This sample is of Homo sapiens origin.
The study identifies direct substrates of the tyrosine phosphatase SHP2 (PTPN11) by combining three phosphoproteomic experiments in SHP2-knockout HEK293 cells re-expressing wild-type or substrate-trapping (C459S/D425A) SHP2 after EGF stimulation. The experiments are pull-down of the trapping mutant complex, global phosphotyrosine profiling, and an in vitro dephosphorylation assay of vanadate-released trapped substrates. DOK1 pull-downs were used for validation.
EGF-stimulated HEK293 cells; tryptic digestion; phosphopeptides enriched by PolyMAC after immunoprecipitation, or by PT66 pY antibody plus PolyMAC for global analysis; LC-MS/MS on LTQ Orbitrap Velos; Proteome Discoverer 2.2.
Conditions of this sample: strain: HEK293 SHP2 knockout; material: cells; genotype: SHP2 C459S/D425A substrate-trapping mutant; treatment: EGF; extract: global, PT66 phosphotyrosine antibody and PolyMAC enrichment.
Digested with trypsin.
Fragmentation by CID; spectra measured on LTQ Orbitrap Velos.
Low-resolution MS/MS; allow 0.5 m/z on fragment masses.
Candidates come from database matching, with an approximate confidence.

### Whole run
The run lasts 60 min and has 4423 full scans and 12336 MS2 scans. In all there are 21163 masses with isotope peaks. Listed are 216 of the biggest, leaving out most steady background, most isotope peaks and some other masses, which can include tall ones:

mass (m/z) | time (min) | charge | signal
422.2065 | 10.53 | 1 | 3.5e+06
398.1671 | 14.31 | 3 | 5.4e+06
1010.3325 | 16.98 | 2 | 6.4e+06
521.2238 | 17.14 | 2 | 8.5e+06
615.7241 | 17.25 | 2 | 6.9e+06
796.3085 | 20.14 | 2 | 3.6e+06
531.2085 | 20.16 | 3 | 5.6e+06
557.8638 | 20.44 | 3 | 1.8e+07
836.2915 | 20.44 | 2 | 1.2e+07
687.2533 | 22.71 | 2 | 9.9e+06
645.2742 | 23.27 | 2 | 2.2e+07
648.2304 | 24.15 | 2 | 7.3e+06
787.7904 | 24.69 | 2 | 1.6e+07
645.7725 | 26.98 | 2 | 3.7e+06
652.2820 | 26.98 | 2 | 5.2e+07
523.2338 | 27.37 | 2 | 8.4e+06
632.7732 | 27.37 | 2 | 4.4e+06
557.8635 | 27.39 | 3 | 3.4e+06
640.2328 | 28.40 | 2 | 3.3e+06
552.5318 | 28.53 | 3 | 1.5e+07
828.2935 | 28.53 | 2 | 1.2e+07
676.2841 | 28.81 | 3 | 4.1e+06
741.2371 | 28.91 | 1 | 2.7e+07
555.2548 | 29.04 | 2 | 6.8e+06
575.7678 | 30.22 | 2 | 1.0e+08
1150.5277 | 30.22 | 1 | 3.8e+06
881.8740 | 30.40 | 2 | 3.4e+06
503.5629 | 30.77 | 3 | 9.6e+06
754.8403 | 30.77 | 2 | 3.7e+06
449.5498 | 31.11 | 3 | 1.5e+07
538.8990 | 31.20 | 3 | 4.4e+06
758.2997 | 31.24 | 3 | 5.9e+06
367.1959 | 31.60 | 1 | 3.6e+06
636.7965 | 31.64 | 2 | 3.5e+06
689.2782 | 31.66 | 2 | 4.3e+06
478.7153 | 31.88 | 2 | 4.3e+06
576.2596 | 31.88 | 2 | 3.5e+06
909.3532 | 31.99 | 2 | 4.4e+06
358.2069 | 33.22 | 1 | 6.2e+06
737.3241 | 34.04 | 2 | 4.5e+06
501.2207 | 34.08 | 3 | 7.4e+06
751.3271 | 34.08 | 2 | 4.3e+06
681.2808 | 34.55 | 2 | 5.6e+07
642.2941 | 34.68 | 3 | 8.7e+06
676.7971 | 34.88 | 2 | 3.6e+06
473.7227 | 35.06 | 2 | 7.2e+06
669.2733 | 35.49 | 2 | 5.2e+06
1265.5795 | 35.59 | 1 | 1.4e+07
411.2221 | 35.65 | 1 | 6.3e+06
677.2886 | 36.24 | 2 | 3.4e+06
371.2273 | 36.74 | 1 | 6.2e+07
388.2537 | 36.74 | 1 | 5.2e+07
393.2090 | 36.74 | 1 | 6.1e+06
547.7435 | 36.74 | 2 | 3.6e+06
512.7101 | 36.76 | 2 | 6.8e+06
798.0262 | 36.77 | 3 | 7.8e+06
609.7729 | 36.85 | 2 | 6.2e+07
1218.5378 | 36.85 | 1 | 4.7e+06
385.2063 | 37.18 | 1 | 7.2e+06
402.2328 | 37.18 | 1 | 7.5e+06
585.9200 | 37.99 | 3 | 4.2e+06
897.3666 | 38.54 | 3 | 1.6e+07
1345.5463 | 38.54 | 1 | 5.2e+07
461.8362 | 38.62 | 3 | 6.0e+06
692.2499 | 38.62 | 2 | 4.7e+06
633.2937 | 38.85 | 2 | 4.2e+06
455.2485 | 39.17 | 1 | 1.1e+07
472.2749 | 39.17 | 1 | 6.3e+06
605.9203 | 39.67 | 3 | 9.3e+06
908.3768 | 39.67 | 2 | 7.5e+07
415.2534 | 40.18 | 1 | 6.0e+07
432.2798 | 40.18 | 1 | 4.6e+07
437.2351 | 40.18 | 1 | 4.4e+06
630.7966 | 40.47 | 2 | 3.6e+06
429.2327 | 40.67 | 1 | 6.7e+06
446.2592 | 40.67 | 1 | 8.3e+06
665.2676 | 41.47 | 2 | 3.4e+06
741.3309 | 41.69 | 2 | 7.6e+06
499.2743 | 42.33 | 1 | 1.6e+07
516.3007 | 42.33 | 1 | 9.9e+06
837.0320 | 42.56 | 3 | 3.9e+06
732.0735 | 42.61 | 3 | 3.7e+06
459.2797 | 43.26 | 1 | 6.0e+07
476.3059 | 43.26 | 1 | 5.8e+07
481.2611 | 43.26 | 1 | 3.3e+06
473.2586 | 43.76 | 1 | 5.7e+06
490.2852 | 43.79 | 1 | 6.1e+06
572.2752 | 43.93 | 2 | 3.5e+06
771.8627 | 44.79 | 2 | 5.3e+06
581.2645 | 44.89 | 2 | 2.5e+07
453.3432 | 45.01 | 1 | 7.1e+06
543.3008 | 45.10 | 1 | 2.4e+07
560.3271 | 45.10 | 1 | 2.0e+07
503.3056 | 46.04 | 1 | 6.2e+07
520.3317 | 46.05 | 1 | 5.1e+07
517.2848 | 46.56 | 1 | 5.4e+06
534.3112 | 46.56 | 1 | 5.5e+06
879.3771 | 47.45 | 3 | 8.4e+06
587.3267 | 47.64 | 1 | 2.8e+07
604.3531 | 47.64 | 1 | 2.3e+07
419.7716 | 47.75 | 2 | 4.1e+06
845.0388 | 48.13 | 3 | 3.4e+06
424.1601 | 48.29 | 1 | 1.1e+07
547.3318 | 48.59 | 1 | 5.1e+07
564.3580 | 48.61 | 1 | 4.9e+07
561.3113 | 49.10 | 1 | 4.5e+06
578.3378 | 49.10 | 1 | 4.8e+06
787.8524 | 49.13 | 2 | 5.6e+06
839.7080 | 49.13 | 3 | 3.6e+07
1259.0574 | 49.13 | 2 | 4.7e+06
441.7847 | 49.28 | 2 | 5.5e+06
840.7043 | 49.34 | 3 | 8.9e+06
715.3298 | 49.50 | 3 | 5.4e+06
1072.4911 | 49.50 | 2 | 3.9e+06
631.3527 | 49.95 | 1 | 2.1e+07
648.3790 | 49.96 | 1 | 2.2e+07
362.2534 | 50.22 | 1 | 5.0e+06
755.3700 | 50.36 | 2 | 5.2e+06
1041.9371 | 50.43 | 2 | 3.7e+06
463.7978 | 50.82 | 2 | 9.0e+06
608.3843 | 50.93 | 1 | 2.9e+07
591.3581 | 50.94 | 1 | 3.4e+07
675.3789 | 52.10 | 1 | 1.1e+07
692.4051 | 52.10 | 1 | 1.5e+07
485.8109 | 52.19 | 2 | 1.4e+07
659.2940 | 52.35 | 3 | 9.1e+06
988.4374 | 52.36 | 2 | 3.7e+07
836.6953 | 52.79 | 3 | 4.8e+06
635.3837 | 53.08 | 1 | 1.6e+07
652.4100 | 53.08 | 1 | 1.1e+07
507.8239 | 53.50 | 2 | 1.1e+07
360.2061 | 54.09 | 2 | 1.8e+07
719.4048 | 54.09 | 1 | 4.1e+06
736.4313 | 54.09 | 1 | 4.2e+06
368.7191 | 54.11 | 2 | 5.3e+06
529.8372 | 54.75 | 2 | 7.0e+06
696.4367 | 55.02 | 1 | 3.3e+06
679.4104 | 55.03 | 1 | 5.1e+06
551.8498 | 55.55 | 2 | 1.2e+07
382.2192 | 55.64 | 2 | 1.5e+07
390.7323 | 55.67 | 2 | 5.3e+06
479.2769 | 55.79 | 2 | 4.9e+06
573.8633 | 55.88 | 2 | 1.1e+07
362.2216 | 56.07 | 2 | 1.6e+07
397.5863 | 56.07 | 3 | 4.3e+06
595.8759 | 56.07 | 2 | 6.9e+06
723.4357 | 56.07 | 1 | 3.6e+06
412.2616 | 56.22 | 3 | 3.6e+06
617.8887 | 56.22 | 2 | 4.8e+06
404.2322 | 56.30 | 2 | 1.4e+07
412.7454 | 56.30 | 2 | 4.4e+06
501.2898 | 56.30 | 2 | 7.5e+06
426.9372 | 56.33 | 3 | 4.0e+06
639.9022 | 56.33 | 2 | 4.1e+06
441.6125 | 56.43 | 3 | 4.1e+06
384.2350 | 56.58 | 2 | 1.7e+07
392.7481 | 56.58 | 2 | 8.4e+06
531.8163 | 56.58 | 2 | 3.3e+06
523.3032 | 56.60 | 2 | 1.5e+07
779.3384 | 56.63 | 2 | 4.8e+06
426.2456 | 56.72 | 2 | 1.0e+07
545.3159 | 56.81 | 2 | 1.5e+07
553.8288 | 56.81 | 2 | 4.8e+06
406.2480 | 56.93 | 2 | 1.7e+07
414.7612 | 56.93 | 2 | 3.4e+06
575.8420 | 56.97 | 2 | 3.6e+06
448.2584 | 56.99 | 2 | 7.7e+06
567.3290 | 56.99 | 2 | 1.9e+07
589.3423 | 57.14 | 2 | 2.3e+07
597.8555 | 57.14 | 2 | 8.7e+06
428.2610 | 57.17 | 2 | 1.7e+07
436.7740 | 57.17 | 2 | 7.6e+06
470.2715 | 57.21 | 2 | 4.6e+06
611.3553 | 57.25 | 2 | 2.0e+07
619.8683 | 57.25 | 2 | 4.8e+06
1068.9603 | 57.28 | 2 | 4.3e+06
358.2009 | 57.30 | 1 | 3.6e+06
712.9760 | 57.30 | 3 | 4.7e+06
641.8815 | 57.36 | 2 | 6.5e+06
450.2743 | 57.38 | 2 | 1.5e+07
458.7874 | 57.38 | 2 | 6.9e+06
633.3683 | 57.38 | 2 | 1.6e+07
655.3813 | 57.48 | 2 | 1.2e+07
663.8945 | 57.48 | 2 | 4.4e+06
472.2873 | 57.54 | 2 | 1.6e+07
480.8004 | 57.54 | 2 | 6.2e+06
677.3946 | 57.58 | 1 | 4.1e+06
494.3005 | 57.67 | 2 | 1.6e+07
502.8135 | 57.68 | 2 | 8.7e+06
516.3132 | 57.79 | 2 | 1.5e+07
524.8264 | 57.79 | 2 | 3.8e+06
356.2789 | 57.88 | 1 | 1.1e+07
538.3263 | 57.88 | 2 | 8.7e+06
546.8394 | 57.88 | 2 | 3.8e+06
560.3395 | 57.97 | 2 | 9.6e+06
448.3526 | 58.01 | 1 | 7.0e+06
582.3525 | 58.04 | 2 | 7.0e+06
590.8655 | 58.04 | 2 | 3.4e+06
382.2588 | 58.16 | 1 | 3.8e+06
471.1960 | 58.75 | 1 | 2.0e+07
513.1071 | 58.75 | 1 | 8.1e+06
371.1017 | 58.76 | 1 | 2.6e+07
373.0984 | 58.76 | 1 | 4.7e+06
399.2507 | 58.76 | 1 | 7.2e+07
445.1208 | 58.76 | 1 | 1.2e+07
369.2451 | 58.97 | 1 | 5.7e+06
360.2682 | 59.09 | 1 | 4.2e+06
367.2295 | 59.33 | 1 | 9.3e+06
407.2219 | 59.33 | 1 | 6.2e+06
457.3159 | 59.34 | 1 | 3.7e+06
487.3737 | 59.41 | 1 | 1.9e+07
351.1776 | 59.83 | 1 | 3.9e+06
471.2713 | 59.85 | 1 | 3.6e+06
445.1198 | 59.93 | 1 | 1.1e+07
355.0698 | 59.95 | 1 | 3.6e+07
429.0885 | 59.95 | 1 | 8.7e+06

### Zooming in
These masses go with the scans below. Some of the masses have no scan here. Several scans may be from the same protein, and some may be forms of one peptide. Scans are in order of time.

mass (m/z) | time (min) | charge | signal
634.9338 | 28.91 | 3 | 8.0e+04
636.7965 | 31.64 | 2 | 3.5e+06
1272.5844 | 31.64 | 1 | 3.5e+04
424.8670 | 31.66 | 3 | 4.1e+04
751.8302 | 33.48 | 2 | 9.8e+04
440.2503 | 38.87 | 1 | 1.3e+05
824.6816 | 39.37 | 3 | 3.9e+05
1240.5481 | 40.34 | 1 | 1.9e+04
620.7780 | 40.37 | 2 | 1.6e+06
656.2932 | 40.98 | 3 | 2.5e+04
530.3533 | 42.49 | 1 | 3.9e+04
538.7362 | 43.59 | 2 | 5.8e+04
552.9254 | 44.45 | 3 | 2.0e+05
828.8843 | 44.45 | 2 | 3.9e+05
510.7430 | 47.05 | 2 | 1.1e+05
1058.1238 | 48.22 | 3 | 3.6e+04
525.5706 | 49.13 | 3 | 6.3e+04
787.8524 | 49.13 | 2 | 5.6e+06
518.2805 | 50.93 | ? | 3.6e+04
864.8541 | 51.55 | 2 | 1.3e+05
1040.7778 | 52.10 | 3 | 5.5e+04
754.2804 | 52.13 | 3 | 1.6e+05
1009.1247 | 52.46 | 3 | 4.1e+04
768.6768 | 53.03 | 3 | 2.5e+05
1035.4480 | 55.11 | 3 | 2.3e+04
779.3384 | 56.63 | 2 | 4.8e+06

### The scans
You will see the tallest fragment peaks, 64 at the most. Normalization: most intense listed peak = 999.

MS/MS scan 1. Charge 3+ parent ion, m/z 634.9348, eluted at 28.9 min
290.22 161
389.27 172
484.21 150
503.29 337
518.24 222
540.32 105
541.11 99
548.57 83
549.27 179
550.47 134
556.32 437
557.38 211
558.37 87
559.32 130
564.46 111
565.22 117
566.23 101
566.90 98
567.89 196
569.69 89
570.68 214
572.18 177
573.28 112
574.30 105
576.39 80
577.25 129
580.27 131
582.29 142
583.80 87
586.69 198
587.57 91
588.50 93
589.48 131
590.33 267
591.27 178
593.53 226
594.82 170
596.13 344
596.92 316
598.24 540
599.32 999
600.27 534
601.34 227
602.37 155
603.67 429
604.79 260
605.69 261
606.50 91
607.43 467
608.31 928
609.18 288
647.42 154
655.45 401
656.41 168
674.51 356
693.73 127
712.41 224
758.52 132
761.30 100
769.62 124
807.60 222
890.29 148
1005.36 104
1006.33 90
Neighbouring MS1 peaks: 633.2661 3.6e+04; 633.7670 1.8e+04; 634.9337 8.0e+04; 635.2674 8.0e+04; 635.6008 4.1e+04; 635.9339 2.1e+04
Peak labels: 290.22 -> y2+, 389.27 -> y3+, 503.29 -> y7++, 518.24 -> y4+, 556.32 -> b5+, 557.38 -> b5+ 13C, 567.89 -> y8++, 596.13 -> y9++, 647.42 -> y5+, 655.45 -> b6+, 656.41 -> b6+ 13C, 674.51 -> y11++, 712.41 -> b7+, 807.60 -> b14++, 890.29 -> y6+, 1005.36 -> y7+
Candidate: RNEGVVGGEDY[Phospho]EEVDR - 99%

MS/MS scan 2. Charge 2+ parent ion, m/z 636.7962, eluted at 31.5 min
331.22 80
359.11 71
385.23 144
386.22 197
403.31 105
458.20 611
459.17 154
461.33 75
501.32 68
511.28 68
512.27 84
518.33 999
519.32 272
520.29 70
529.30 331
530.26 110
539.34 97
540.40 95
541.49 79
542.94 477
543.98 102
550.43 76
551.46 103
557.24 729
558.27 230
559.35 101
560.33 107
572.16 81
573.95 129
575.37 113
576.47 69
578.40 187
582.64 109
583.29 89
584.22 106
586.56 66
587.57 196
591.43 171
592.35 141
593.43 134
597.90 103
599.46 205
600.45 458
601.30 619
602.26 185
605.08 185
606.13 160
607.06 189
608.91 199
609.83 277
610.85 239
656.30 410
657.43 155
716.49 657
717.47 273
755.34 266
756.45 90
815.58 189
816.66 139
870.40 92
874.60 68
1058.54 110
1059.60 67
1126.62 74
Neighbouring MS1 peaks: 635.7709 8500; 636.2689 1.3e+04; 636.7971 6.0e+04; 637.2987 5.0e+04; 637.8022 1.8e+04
Peak labels: 385.23 -> y3-H2O+, 386.22 -> y3-NH3+, 403.31 -> y3+, 458.20 -> b3+, 459.17 -> b3+ 13C, 501.32 -> y4-NH3+, 518.33 -> y4+, 519.32 -> y4+ 13C, 529.30 -> a4+, 539.34 -> b4-H2O+, 557.24 -> b4+, 558.27 -> b4+ 13C, 587.57 -> y9++, 656.30 -> b5+, 657.43 -> b5+ 13C, 716.49 -> y6+, 717.47 -> y6+ 13C, 755.34 -> b6+, 756.45 -> b6+ 13C, 815.58 -> y7+, 870.40 -> b7+, 1058.54 -> y8+, 1059.60 -> y8+ 13C, 1126.62 -> b9+
Candidate: VDY[Phospho]VVVDQQK - 99%

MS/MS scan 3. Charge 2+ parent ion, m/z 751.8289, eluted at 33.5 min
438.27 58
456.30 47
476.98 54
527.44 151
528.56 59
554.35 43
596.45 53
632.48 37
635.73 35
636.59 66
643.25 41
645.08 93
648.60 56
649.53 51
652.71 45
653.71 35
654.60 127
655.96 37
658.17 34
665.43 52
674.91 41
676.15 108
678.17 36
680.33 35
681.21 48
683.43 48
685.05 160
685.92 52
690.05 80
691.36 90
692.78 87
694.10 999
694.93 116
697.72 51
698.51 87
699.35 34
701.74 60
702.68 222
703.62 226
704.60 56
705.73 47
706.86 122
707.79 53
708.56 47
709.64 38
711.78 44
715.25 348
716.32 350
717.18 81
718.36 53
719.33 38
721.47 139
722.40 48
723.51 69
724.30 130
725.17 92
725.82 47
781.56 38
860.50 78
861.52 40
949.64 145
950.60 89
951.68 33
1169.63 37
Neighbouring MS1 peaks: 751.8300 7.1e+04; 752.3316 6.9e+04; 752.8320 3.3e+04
Peak labels: 456.30 -> b5-H3PO4+, 527.44 -> y5+, 528.56 -> y5+ 13C, 554.35 -> b5+, 596.45 -> y6-H3PO4+, 683.43 -> y7-H3PO4+, 694.10 -> y6+, 694.93 -> y6+ 13C, 949.64 -> y9+, 950.60 -> y9+ 13C
Candidate: TPTSS[Phospho]PASS[Phospho]PLVAK - 30%; alternatively TPT[Phospho]SSPASS[Phospho]PLVAK - 20%; alternatively T[Phospho]PTSSPASS[Phospho]PLVAK - 15%; alternatively TPTS[Phospho]SPASS[Phospho]PLVAK - 15%

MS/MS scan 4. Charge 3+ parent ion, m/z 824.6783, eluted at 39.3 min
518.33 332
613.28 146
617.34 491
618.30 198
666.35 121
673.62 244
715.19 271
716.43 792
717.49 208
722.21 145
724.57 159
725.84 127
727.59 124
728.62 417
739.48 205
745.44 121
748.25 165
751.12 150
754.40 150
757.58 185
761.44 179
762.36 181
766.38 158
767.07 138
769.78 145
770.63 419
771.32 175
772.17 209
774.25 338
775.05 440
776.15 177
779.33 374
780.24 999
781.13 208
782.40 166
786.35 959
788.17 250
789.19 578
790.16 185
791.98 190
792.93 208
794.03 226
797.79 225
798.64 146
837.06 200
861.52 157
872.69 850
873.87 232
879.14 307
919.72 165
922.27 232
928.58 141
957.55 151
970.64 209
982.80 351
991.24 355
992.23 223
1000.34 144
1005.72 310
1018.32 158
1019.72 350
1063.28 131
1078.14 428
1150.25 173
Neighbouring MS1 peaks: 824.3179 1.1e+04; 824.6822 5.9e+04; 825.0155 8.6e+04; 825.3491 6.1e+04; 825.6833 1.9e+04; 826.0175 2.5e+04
Peak labels: 518.33 -> y4+, 617.34 -> y5+, 618.30 -> y5+ 13C, 715.19 -> y11++ or y19-H2O+++, 716.43 -> y6+, 717.49 -> y6+ 13C, 779.33 -> y12++, 780.24 -> b15-H3PO4++, 782.40 -> b9-H2O+, 837.06 -> y13++, 872.69 -> y14++, 879.14 -> b16++, 922.27 -> y15++, 928.58 -> b17++
Candidate: S[Phospho]SGSGSSVADERVDY[Phospho]VVVDQQK - 25%; alternatively SSGS[Phospho]GSSVADERVDY[Phospho]VVVDQQK - 20%; alternatively SS[Phospho]GSGSSVADERVDY[Phospho]VVVDQQK - 15%; alternatively SSGSGS[Phospho]SVADERVDY[Phospho]VVVDQQK - 15%

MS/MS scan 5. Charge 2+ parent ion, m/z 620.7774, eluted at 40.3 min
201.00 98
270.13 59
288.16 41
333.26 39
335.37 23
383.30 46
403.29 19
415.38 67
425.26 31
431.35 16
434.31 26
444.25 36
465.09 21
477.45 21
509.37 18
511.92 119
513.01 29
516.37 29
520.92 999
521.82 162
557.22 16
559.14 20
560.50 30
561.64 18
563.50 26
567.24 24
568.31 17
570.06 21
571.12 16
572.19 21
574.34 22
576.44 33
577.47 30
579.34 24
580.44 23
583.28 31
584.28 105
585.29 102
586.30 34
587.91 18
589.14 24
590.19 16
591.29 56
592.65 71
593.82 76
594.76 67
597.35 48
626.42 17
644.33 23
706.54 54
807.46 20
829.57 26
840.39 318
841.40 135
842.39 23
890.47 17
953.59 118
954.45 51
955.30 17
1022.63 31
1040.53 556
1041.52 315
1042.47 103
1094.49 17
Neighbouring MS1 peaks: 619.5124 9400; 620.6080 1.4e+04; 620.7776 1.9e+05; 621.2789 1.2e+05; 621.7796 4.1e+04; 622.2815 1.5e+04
Peak labels: 201.00 -> b2+, 270.13 -> b3-H2O+, 288.16 -> b3+, 333.26 -> y3+, 383.30 -> b4-H2O+, 434.31 -> y4+, 477.45 -> y7++, 511.92 -> y8-H2O++, 520.92 -> y8++, 579.34 -> y5-H2O+, 597.35 -> y5+, 644.33 -> b5+, 840.39 -> y6+, 841.40 -> y6+ 13C, 890.47 -> b7-H2O+, 953.59 -> y7+, 954.45 -> y7+ 13C, 1040.53 -> y8+, 1041.52 -> y8+ 13C, 1094.49 -> b9+
Candidate: SISLY[Phospho]YTGEK - 99%

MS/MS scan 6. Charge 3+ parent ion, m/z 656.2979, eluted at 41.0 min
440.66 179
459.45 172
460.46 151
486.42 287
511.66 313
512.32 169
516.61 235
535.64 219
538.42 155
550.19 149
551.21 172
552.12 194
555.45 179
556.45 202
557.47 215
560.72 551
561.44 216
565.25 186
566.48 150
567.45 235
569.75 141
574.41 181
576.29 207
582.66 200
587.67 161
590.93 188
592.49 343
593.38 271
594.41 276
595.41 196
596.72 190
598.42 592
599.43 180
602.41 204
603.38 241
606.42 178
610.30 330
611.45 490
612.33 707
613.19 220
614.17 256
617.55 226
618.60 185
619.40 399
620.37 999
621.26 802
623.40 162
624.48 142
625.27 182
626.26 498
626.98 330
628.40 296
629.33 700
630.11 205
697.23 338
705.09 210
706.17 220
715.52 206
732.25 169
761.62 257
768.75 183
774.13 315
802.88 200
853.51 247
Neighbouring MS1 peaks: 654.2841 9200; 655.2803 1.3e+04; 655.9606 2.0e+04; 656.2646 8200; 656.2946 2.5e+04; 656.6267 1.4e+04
Peak labels: none made
Candidate: no peptide assigned

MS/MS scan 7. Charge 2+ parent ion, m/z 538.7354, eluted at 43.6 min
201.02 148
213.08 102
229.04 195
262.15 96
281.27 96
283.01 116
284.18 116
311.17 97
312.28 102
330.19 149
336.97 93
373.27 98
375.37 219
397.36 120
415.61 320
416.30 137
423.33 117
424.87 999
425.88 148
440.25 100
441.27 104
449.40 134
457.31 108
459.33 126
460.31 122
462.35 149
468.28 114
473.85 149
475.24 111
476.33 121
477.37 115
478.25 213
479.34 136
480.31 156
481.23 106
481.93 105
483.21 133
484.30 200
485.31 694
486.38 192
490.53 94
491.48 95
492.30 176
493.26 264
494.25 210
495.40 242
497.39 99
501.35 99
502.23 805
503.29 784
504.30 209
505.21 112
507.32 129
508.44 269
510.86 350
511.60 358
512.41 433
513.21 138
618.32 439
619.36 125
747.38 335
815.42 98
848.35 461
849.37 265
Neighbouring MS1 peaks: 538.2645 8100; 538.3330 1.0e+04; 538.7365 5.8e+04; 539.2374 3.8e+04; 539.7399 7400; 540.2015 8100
Peak labels: 229.04 -> b2+, 262.15 -> y2+, 312.28 -> b3-H2O+, 330.19 -> b3+, 375.37 -> y3+, 424.87 -> y6++, 441.27 -> b4-H2O+, 459.33 -> b4+, 618.32 -> y4+, 619.36 -> y4+ 13C, 747.38 -> y5+, 815.42 -> b6+, 848.35 -> y6+, 849.37 -> y6+ 13C
Candidate: DLTEY[Phospho]LSR - 99%

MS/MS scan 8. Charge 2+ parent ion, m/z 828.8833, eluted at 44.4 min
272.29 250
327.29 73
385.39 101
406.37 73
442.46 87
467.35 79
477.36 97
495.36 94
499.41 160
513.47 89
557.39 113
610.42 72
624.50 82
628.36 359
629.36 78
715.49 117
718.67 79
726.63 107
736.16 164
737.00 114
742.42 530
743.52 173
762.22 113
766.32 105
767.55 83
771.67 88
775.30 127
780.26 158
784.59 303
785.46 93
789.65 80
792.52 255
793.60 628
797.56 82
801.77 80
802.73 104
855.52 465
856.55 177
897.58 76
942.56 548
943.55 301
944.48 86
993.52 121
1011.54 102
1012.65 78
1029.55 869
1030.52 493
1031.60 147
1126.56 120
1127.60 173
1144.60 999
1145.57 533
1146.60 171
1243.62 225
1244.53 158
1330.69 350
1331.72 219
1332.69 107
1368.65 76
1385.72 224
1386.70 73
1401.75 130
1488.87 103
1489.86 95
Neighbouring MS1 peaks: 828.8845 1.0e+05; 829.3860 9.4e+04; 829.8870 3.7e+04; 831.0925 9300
Peak labels: 272.29 -> y2+, 327.29 -> b4+, 385.39 -> y3+, 495.36 -> b6-H2O+, 499.41 -> y4+, 513.47 -> b6+, 610.42 -> b7-H2O+, 628.36 -> b7+, 629.36 -> b7+ 13C, 715.49 -> b8+, 742.42 -> y5+, 743.52 -> y5+ 13C, 793.60 -> y14++, 855.52 -> y6+, 856.55 -> y6+ 13C, 897.58 -> b10-H2O+, 942.56 -> y7+, 943.55 -> y7+ 13C, 1011.54 -> y8-H2O+, 1012.65 -> y8-H2O+ 13C, 1029.55 -> y8+, 1030.52 -> y8+ 13C, 1126.56 -> y9-H2O+, 1127.60 -> y9-NH3+, 1144.60 -> y9+, 1145.57 -> y9+ 13C, 1243.62 -> y10+, 1244.53 -> y10+ 13C, 1330.69 -> y11+, 1331.72 -> y11+ 13C, 1368.65 -> b13-NH3+, 1385.72 -> b13+, 1386.70 -> b13+ 13C, 1401.75 -> y12+, 1488.87 -> y13+, 1489.86 -> y13+ 13C
Candidate: APSASVDSSLY[Phospho]NLPR - 99%

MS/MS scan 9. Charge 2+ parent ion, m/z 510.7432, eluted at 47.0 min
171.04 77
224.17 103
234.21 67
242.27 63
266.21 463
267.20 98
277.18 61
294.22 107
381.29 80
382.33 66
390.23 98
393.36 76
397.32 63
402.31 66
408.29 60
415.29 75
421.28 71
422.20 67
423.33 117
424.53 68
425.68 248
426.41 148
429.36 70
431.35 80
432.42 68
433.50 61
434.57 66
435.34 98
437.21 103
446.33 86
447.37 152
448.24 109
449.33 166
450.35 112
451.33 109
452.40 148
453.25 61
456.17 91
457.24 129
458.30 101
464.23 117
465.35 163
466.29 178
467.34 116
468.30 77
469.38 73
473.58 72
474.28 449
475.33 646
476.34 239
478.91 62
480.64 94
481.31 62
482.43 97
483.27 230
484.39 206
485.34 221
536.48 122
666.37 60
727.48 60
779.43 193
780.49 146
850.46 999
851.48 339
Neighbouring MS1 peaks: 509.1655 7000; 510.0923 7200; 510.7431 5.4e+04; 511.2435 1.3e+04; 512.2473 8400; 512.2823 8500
Peak labels: 224.17 -> b3-H2O+, 242.27 -> b3+, 277.18 -> y2-NH3+, 294.22 -> y2+, 390.23 -> y5++, 423.33 -> y3+, 457.24 -> a4+, 482.43 -> y7++, 485.34 -> b4+, 536.48 -> y4+, 727.48 -> b6+, 779.43 -> y5+, 850.46 -> y6+, 851.48 -> y6+ 13C
Candidate: GIAY[Phospho]IEFK - 99%

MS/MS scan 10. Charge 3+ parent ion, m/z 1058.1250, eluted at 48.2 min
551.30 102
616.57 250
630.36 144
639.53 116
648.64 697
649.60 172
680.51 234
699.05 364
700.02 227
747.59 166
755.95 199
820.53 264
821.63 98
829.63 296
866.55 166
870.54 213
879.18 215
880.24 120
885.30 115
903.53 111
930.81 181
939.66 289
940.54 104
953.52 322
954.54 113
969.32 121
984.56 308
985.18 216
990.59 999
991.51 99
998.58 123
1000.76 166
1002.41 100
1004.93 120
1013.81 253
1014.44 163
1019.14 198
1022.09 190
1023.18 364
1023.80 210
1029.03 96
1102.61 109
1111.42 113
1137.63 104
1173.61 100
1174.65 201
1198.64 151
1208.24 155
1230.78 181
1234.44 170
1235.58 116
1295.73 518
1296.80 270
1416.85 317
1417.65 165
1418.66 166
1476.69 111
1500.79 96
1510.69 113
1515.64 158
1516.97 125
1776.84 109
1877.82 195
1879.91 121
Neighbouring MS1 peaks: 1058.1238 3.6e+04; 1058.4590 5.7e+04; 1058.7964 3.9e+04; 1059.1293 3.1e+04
Peak labels: 551.30 -> y4+, 648.64 -> y12++, 680.51 -> y5+, 699.05 -> y13++, 755.95 -> y14++, 829.63 -> y15++, 866.55 -> y7+, 879.18 -> y16++, 939.66 -> b17++, 953.52 -> y8+, 1111.42 -> y10+, 1198.64 -> y11+, 1295.73 -> y12+, 1296.80 -> y12+ 13C, 1416.85 -> b13+, 1510.69 -> y14+, 1515.64 -> b14+, 1776.84 -> b16+, 1877.82 -> b17+
Candidate: VS[Phospho]PSSTEADGELYVFNTPSGTSSVETQM[Oxidation]R - 55%; alternatively VSPS[Phospho]STEADGELYVFNTPSGTSSVETQM[Oxidation]R - 15%; alternatively VSPSS[Phospho]TEADGELYVFNTPSGTSSVETQM[Oxidation]R - 10%; alternatively VSPSST[Phospho]EADGELYVFNTPSGTSSVETQM[Oxidation]R - 5%

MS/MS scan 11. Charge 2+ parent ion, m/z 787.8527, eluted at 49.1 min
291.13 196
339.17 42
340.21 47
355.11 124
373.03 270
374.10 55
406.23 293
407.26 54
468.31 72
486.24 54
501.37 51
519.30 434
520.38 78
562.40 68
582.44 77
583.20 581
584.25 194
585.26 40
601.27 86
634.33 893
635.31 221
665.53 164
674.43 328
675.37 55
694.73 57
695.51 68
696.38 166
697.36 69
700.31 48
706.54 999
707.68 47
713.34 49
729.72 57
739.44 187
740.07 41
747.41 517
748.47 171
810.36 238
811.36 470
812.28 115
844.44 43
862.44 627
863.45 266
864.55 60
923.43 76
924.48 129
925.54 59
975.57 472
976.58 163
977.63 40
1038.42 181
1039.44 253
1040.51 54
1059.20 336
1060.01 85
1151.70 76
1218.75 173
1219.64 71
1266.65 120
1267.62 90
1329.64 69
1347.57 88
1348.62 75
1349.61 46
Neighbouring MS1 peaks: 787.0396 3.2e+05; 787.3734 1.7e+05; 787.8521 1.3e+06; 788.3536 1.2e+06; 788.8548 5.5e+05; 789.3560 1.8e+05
Peak labels: 291.13 -> y3+, 339.17 -> b3-H2O+, 340.21 -> b3-NH3+, 406.23 -> y4+, 407.26 -> y4+ 13C, 501.37 -> y5-H2O+, 519.30 -> y5+, 520.38 -> y5+ 13C, 583.20 -> b4-NH3+, 584.25 -> b4-NH3+ 13C, 634.33 -> y6+, 635.31 -> y6+ 13C, 665.53 -> y11-H2O++, 674.43 -> y11++, 696.38 -> b5-NH3+, 697.36 -> b5-NH3+ 13C, 713.34 -> b5+, 747.41 -> y7+, 748.47 -> y7+ 13C, 810.36 -> b6-H2O+, 811.36 -> b6-NH3+, 812.28 -> b6-NH3+ 13C, 844.44 -> y8-H2O+, 862.44 -> y8+, 863.45 -> y8+ 13C, 923.43 -> b7-H2O+, 924.48 -> b7-NH3+, 925.54 -> b7-NH3+ 13C, 975.57 -> y9+, 976.58 -> y9+ 13C, 1038.42 -> b8-H2O+, 1039.44 -> b8-NH3+, 1040.51 -> b8-NH3+ 13C, 1218.75 -> y10+, 1219.64 -> y10+ 13C, 1266.65 -> b10-H2O+, 1267.62 -> b10-H2O+ 13C, 1329.64 -> y11-H2O+, 1347.57 -> y11+, 1348.62 -> y11+ 13C
Candidate: QVEY[Phospho]LDLDLDSGK - 99%

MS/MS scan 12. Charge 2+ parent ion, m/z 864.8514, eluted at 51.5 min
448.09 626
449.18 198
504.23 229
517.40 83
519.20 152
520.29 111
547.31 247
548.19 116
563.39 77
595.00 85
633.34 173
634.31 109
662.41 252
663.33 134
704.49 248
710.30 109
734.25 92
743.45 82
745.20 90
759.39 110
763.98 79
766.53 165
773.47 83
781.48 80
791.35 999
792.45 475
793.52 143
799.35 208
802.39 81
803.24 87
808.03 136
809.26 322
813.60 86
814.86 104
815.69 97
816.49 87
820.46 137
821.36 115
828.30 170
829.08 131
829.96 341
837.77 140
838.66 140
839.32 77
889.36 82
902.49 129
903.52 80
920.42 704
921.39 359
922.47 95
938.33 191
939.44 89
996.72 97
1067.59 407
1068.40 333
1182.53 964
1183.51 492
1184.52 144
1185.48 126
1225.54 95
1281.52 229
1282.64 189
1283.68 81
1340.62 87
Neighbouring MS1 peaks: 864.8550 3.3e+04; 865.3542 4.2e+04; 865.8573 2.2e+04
Peak labels: 448.09 -> b3+, 449.18 -> b3+ 13C, 504.23 -> y4+, 519.20 -> a4+, 547.31 -> b4+, 548.19 -> b4+ 13C, 633.34 -> y5+, 704.49 -> y6+, 781.48 -> a6+, 791.35 -> y7+, 792.45 -> y7+ 13C, 809.26 -> b6+, 920.42 -> y8+, 921.39 -> y8+ 13C, 938.33 -> b7+, 939.44 -> b7+ 13C, 1067.59 -> y9+, 1068.40 -> y9+ 13C, 1182.53 -> y10+, 1183.51 -> y10+ 13C, 1225.54 -> b10+, 1281.52 -> y11+, 1282.64 -> y11+ 13C, 1340.62 -> b11+
Candidate: FGY[Phospho]VDFESAEDLEK - 99%

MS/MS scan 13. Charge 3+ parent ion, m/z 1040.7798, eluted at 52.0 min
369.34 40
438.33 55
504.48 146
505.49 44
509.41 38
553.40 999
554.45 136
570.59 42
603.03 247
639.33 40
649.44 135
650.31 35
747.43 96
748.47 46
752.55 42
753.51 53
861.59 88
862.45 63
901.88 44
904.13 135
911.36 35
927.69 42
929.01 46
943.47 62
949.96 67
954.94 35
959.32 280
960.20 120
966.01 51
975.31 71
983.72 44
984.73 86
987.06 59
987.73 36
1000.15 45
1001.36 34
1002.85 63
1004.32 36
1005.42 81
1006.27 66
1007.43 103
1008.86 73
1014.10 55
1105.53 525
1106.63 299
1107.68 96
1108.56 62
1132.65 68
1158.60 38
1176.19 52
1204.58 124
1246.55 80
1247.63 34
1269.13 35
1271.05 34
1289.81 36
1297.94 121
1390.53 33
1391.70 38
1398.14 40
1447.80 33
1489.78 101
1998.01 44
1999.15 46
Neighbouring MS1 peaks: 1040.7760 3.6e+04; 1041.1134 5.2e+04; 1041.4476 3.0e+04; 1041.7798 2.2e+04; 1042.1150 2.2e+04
Peak labels: 369.34 -> y3+, 438.33 -> y4-H3PO4+, 504.48 -> y9-H3PO4++, 509.41 -> b5-H2O+, 553.40 -> y9++, 603.03 -> y10++, 649.44 -> y6-H3PO4+, 747.43 -> y6+, 748.47 -> y6+ 13C, 752.55 -> b8-H2O+, 753.51 -> b8-NH3+, 861.59 -> y7+, 949.96 -> b17-H2O++, 959.32 -> b17++, 1007.43 -> y9-H3PO4+, 1105.53 -> y9+, 1132.65 -> y18++, 1176.19 -> y19++, 1204.58 -> y10+, 1269.13 -> y21++, 1297.94 -> y22++, 1998.01 -> b18-H2O+, 1999.15 -> b18-H2O+ 13C
Candidate: NVLTVGSVSSEELDENY[Phospho]VPM[Oxidation]NPNS[Phospho]PPR - 85%; alternatively NVLTVGSVSS[Phospho]EELDENYVPM[Oxidation]NPNS[Phospho]PPR - 10%; alternatively NVLTVGSVS[Phospho]SEELDENYVPM[Oxidation]NPNS[Phospho]PPR - 5%

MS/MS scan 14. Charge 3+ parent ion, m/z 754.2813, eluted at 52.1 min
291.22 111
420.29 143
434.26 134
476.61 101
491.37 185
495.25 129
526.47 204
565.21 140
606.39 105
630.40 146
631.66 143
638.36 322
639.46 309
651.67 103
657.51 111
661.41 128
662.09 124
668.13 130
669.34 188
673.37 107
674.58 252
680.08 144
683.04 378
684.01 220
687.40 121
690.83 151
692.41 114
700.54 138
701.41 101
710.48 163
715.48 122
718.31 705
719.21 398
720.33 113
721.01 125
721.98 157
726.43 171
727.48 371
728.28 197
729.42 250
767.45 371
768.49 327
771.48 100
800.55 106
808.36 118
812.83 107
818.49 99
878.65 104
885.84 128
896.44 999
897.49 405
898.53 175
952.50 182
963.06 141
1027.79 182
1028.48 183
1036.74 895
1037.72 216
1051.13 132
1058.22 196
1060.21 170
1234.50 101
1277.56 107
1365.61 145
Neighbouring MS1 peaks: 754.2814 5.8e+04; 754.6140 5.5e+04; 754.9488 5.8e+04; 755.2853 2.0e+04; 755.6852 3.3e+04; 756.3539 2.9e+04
Peak labels: 291.22 -> y3+, 420.29 -> y4+, 434.26 -> b3+, 491.37 -> y5+, 565.21 -> b4+, 638.36 -> y6+, 683.04 -> b10++, 727.48 -> y12++, 767.45 -> y7+, 808.36 -> b6+, 885.84 -> b13++, 896.44 -> y8+, 897.49 -> y8+ 13C, 1036.74 -> y17++, 1058.22 -> b17++, 1365.61 -> b10+
Candidate: [Acetyl]-M[Oxidation]EDMNEY[Phospho]SNIEEFAEGSK - 70%; alternatively [Acetyl]-MEDM[Oxidation]NEY[Phospho]SNIEEFAEGSK - 25%

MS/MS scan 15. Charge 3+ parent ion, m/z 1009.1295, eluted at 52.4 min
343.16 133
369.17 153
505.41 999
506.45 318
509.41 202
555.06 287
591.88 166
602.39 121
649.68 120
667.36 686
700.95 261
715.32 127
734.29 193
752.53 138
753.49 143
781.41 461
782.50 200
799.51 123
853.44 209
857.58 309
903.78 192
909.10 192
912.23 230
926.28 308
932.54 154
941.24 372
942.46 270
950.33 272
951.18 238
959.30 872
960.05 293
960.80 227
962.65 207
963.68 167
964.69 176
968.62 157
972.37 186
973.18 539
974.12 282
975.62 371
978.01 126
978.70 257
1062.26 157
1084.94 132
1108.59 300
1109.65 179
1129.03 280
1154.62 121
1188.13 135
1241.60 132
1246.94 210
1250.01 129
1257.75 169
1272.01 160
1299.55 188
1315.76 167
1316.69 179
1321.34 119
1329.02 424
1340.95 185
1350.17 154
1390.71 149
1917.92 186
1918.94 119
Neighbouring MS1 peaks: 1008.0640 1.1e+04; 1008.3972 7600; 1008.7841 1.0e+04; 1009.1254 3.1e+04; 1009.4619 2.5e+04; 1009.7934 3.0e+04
Relative to scan 13, the neutral mass is about 94.95 Da lighter. Shared peaks include scan 13's b17++ and y3+. Shifted by that mass, divided by the ion's charge: scan 13's y10++ to 555.06, y18++ to 1084.94, y22++ to 1250.01.
Peak labels: 369.17 -> y3+, 505.41 -> y9++, 509.41 -> b5-H2O+, 555.06 -> y10++, 667.36 -> y6+, 752.53 -> b8-H2O+, 753.49 -> b8-NH3+, 781.41 -> y7+, 782.50 -> y7+ 13C, 857.58 -> b9+, 959.30 -> b17++, 1084.94 -> y18++, 1108.59 -> y10+, 1109.65 -> y10+ 13C, 1250.01 -> y22++, 1299.55 -> y23++, 1315.76 -> b13+, 1329.02 -> b24++, 1350.17 -> y24++, 1917.92 -> b17+, 1918.94 -> b17+ 13C
Candidate: NVLTVGSVSSEELDEN[Deamidated]Y[Phospho]VPMNPNSPPR - 80%

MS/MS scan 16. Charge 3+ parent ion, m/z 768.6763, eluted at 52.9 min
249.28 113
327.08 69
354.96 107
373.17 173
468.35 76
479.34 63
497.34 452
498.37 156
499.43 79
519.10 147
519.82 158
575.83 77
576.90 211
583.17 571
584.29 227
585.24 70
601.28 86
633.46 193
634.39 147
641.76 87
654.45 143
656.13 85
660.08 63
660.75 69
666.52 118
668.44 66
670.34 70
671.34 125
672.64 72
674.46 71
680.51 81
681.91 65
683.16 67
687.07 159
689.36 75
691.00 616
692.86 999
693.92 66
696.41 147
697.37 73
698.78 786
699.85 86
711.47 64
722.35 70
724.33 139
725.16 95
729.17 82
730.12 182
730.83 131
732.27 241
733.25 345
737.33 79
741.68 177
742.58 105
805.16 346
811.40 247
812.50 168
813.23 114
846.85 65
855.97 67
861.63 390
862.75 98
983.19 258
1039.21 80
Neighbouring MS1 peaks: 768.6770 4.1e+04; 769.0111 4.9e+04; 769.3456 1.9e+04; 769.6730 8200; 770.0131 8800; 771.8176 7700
Peak labels: 249.28 -> y4++, 479.34 -> y4-H2O+, 497.34 -> y4+, 498.37 -> y4+ 13C, 576.90 -> y10++ or b9++, 583.17 -> b4+, 584.29 -> b4+ 13C, 633.46 -> y11++, 681.91 -> y12-H2O++, 691.00 -> y12++, 696.41 -> b5+, 698.78 -> y17+++ or y13-H3PO4++, 805.16 -> y14++, 811.40 -> b6+, 812.50 -> b6+ 13C, 861.63 -> y15++, 983.19 -> y16++
Candidate: [Gln->pyro-Glu]-QVEY[Phospho]LDLDLDSGKST[Phospho]PPRK - 45%; alternatively [Gln->pyro-Glu]-QVEY[Phospho]LDLDLDS[Phospho]GKSTPPRK - 30%; alternatively [Gln->pyro-Glu]-QVEY[Phospho]LDLDLDSGKS[Phospho]TPPRK - 20%

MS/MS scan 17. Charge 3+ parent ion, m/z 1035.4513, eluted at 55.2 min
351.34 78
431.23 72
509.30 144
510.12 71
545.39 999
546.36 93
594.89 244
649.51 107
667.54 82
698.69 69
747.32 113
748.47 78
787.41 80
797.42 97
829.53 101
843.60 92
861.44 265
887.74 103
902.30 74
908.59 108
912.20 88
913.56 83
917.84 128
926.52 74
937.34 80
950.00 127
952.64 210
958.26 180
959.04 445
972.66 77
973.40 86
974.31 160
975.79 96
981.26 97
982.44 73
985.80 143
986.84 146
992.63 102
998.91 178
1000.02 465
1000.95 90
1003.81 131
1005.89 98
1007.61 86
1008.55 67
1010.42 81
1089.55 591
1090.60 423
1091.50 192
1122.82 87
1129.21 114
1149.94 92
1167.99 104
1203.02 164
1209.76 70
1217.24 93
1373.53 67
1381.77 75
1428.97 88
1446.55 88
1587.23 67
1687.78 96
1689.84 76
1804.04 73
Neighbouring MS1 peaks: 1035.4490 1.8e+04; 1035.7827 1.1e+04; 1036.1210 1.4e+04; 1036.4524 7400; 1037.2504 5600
Peak labels: 351.34 -> y3-H2O+, 431.23 -> y7++, 509.30 -> b5-H2O+, 545.39 -> y9++, 594.89 -> y10++, 649.51 -> y6-H3PO4+ or b13-H2O++, 667.54 -> y11-H3PO4++, 747.32 -> y6+, 861.44 -> y7+, 926.52 -> b10-H2O+, 950.00 -> b17-H2O++, 959.04 -> b17++, 992.63 -> y8+, 1007.61 -> y16-H2O++, 1089.55 -> y9+, 1090.60 -> y9+ 13C, 1122.82 -> b20++, 1167.99 -> y19++, 1446.55 -> y25++ or y26-H3PO4++
Candidate: NVLTVGSVSSEELDENY[Phospho]VPMNPNS[Phospho]PPR - 40%; alternatively NVLTVGSVS[Phospho]SEELDENYVPMNPNS[Phospho]PPR - 25%; alternatively NVLTVGS[Phospho]VSSEELDENYVPMNPNS[Phospho]PPR - 15%; alternatively NVLTVGSVSS[Phospho]EELDENYVPMNPNS[Phospho]PPR - 5%

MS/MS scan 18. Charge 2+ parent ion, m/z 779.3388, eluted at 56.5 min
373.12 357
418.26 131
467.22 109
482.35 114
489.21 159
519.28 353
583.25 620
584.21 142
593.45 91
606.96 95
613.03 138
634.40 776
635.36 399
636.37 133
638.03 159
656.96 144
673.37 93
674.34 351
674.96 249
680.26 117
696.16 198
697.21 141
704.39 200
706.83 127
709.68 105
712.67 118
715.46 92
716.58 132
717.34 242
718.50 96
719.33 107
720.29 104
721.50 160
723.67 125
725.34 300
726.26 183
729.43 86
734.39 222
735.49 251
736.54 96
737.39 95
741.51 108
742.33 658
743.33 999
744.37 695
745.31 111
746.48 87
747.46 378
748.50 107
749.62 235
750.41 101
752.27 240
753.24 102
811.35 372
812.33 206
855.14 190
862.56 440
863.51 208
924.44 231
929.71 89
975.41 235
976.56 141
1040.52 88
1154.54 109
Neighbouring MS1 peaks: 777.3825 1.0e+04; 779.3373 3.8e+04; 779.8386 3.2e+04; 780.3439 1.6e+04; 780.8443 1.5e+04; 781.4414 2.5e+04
Compared with scan 11, the neutral mass is about 17.03 Da lighter. Recurring here: that scan's y5+, y6+, y7+, y8+ and y11++.
Peak labels: 519.28 -> y5+, 583.25 -> b4+, 584.21 -> b4+ 13C, 634.40 -> y6+, 635.36 -> y6+ 13C, 674.34 -> y11++, 729.43 -> y7-H2O+, 747.46 -> y7+, 748.50 -> y7+ 13C, 811.35 -> b6+, 812.33 -> b6+ 13C, 862.56 -> y8+, 863.51 -> y8+ 13C, 924.44 -> b7+
Candidate: [Gln->pyro-Glu]-QVEY[Phospho]LDLDLDSGK - 99%

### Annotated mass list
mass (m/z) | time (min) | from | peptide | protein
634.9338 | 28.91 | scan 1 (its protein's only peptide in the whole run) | RNEGVVGGEDY[Phospho]EEVDR | ZNF598 (rests on one peptide)
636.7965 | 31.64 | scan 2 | VDY[Phospho]VVVDQQK | GAB1
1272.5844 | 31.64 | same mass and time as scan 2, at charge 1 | VDY[Phospho]VVVDQQK | GAB1
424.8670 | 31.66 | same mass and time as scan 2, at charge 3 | VDY[Phospho]VVVDQQK | GAB1
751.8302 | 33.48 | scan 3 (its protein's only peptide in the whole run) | TPTSS[Phospho]PASS[Phospho]PLVAK (only a guess) | RRP1B, if the peptide is right (rests on one peptide)
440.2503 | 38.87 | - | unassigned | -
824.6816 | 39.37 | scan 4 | S[Phospho]SGSGSSVADERVDY[Phospho]VVVDQQK (only a guess) | GAB1, if the peptide is right
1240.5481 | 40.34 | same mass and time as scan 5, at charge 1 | SISLY[Phospho]YTGEK | NCL
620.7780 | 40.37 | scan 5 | SISLY[Phospho]YTGEK | NCL
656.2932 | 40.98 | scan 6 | unassigned | -
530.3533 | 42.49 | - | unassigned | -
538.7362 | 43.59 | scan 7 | DLTEY[Phospho]LSR | HNRNPDL
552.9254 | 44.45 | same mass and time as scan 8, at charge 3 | APSASVDSSLY[Phospho]NLPR | GAB1
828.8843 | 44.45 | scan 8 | APSASVDSSLY[Phospho]NLPR | GAB1
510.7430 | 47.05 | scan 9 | GIAY[Phospho]IEFK | NCL
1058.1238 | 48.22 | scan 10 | VS[Phospho]PSSTEADGELYVFNTPSGTSSVETQM[Oxidation]R (site uncertain) | GAB1
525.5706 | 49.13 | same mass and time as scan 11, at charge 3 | QVEY[Phospho]LDLDLDSGK | GAB1
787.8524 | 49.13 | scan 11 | QVEY[Phospho]LDLDLDSGK | GAB1
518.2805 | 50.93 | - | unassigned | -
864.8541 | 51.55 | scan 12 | FGY[Phospho]VDFESAEDLEK | NCL
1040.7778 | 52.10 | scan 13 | NVLTVGSVSSEELDENY[Phospho]VPM[Oxidation]NPNS[Phospho]PPR (site uncertain) | GAB1
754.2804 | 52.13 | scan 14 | [Acetyl]-M[Oxidation]EDMNEY[Phospho]SNIEEFAEGSK (site uncertain) | HNRNPDL
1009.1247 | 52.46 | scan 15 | NVLTVGSVSSEELDEN[Deamidated]Y[Phospho]VPMNPNSPPR (uncertain) | GAB1, if the peptide is right
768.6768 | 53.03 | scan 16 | [Gln->pyro-Glu]-QVEY[Phospho]LDLDLDSGKST[Phospho]PPRK (site uncertain) | GAB1
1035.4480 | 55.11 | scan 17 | NVLTVGSVSSEELDENY[Phospho]VPMNPNS[Phospho]PPR (site uncertain) | GAB1
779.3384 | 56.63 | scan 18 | [Gln->pyro-Glu]-QVEY[Phospho]LDLDLDSGK | GAB1

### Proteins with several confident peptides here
- Scans 2, 8, 10, 11, 13, 16, 17 and 18: 6 peptides of GRB2-associated-binding protein 1 (GAB1, Q13480). These scans cover residues 249-263, 273-301, 431-457, 624-642 and 657-666 of its 694 residues. Scans 4 and 15 may belong here too.
- Scans 5, 9 and 12: 3 peptides of Nucleolin (NCL, P19338). These scans cover residues 349-362, 430-437 and 458-467 of its 710 residues.
- Scans 7 and 14: 2 peptides of Heterogeneous nuclear ribonucleoprotein D-like (HNRNPDL, O14979). These scans cover residues 120-137 and 163-170 of its 420 residues.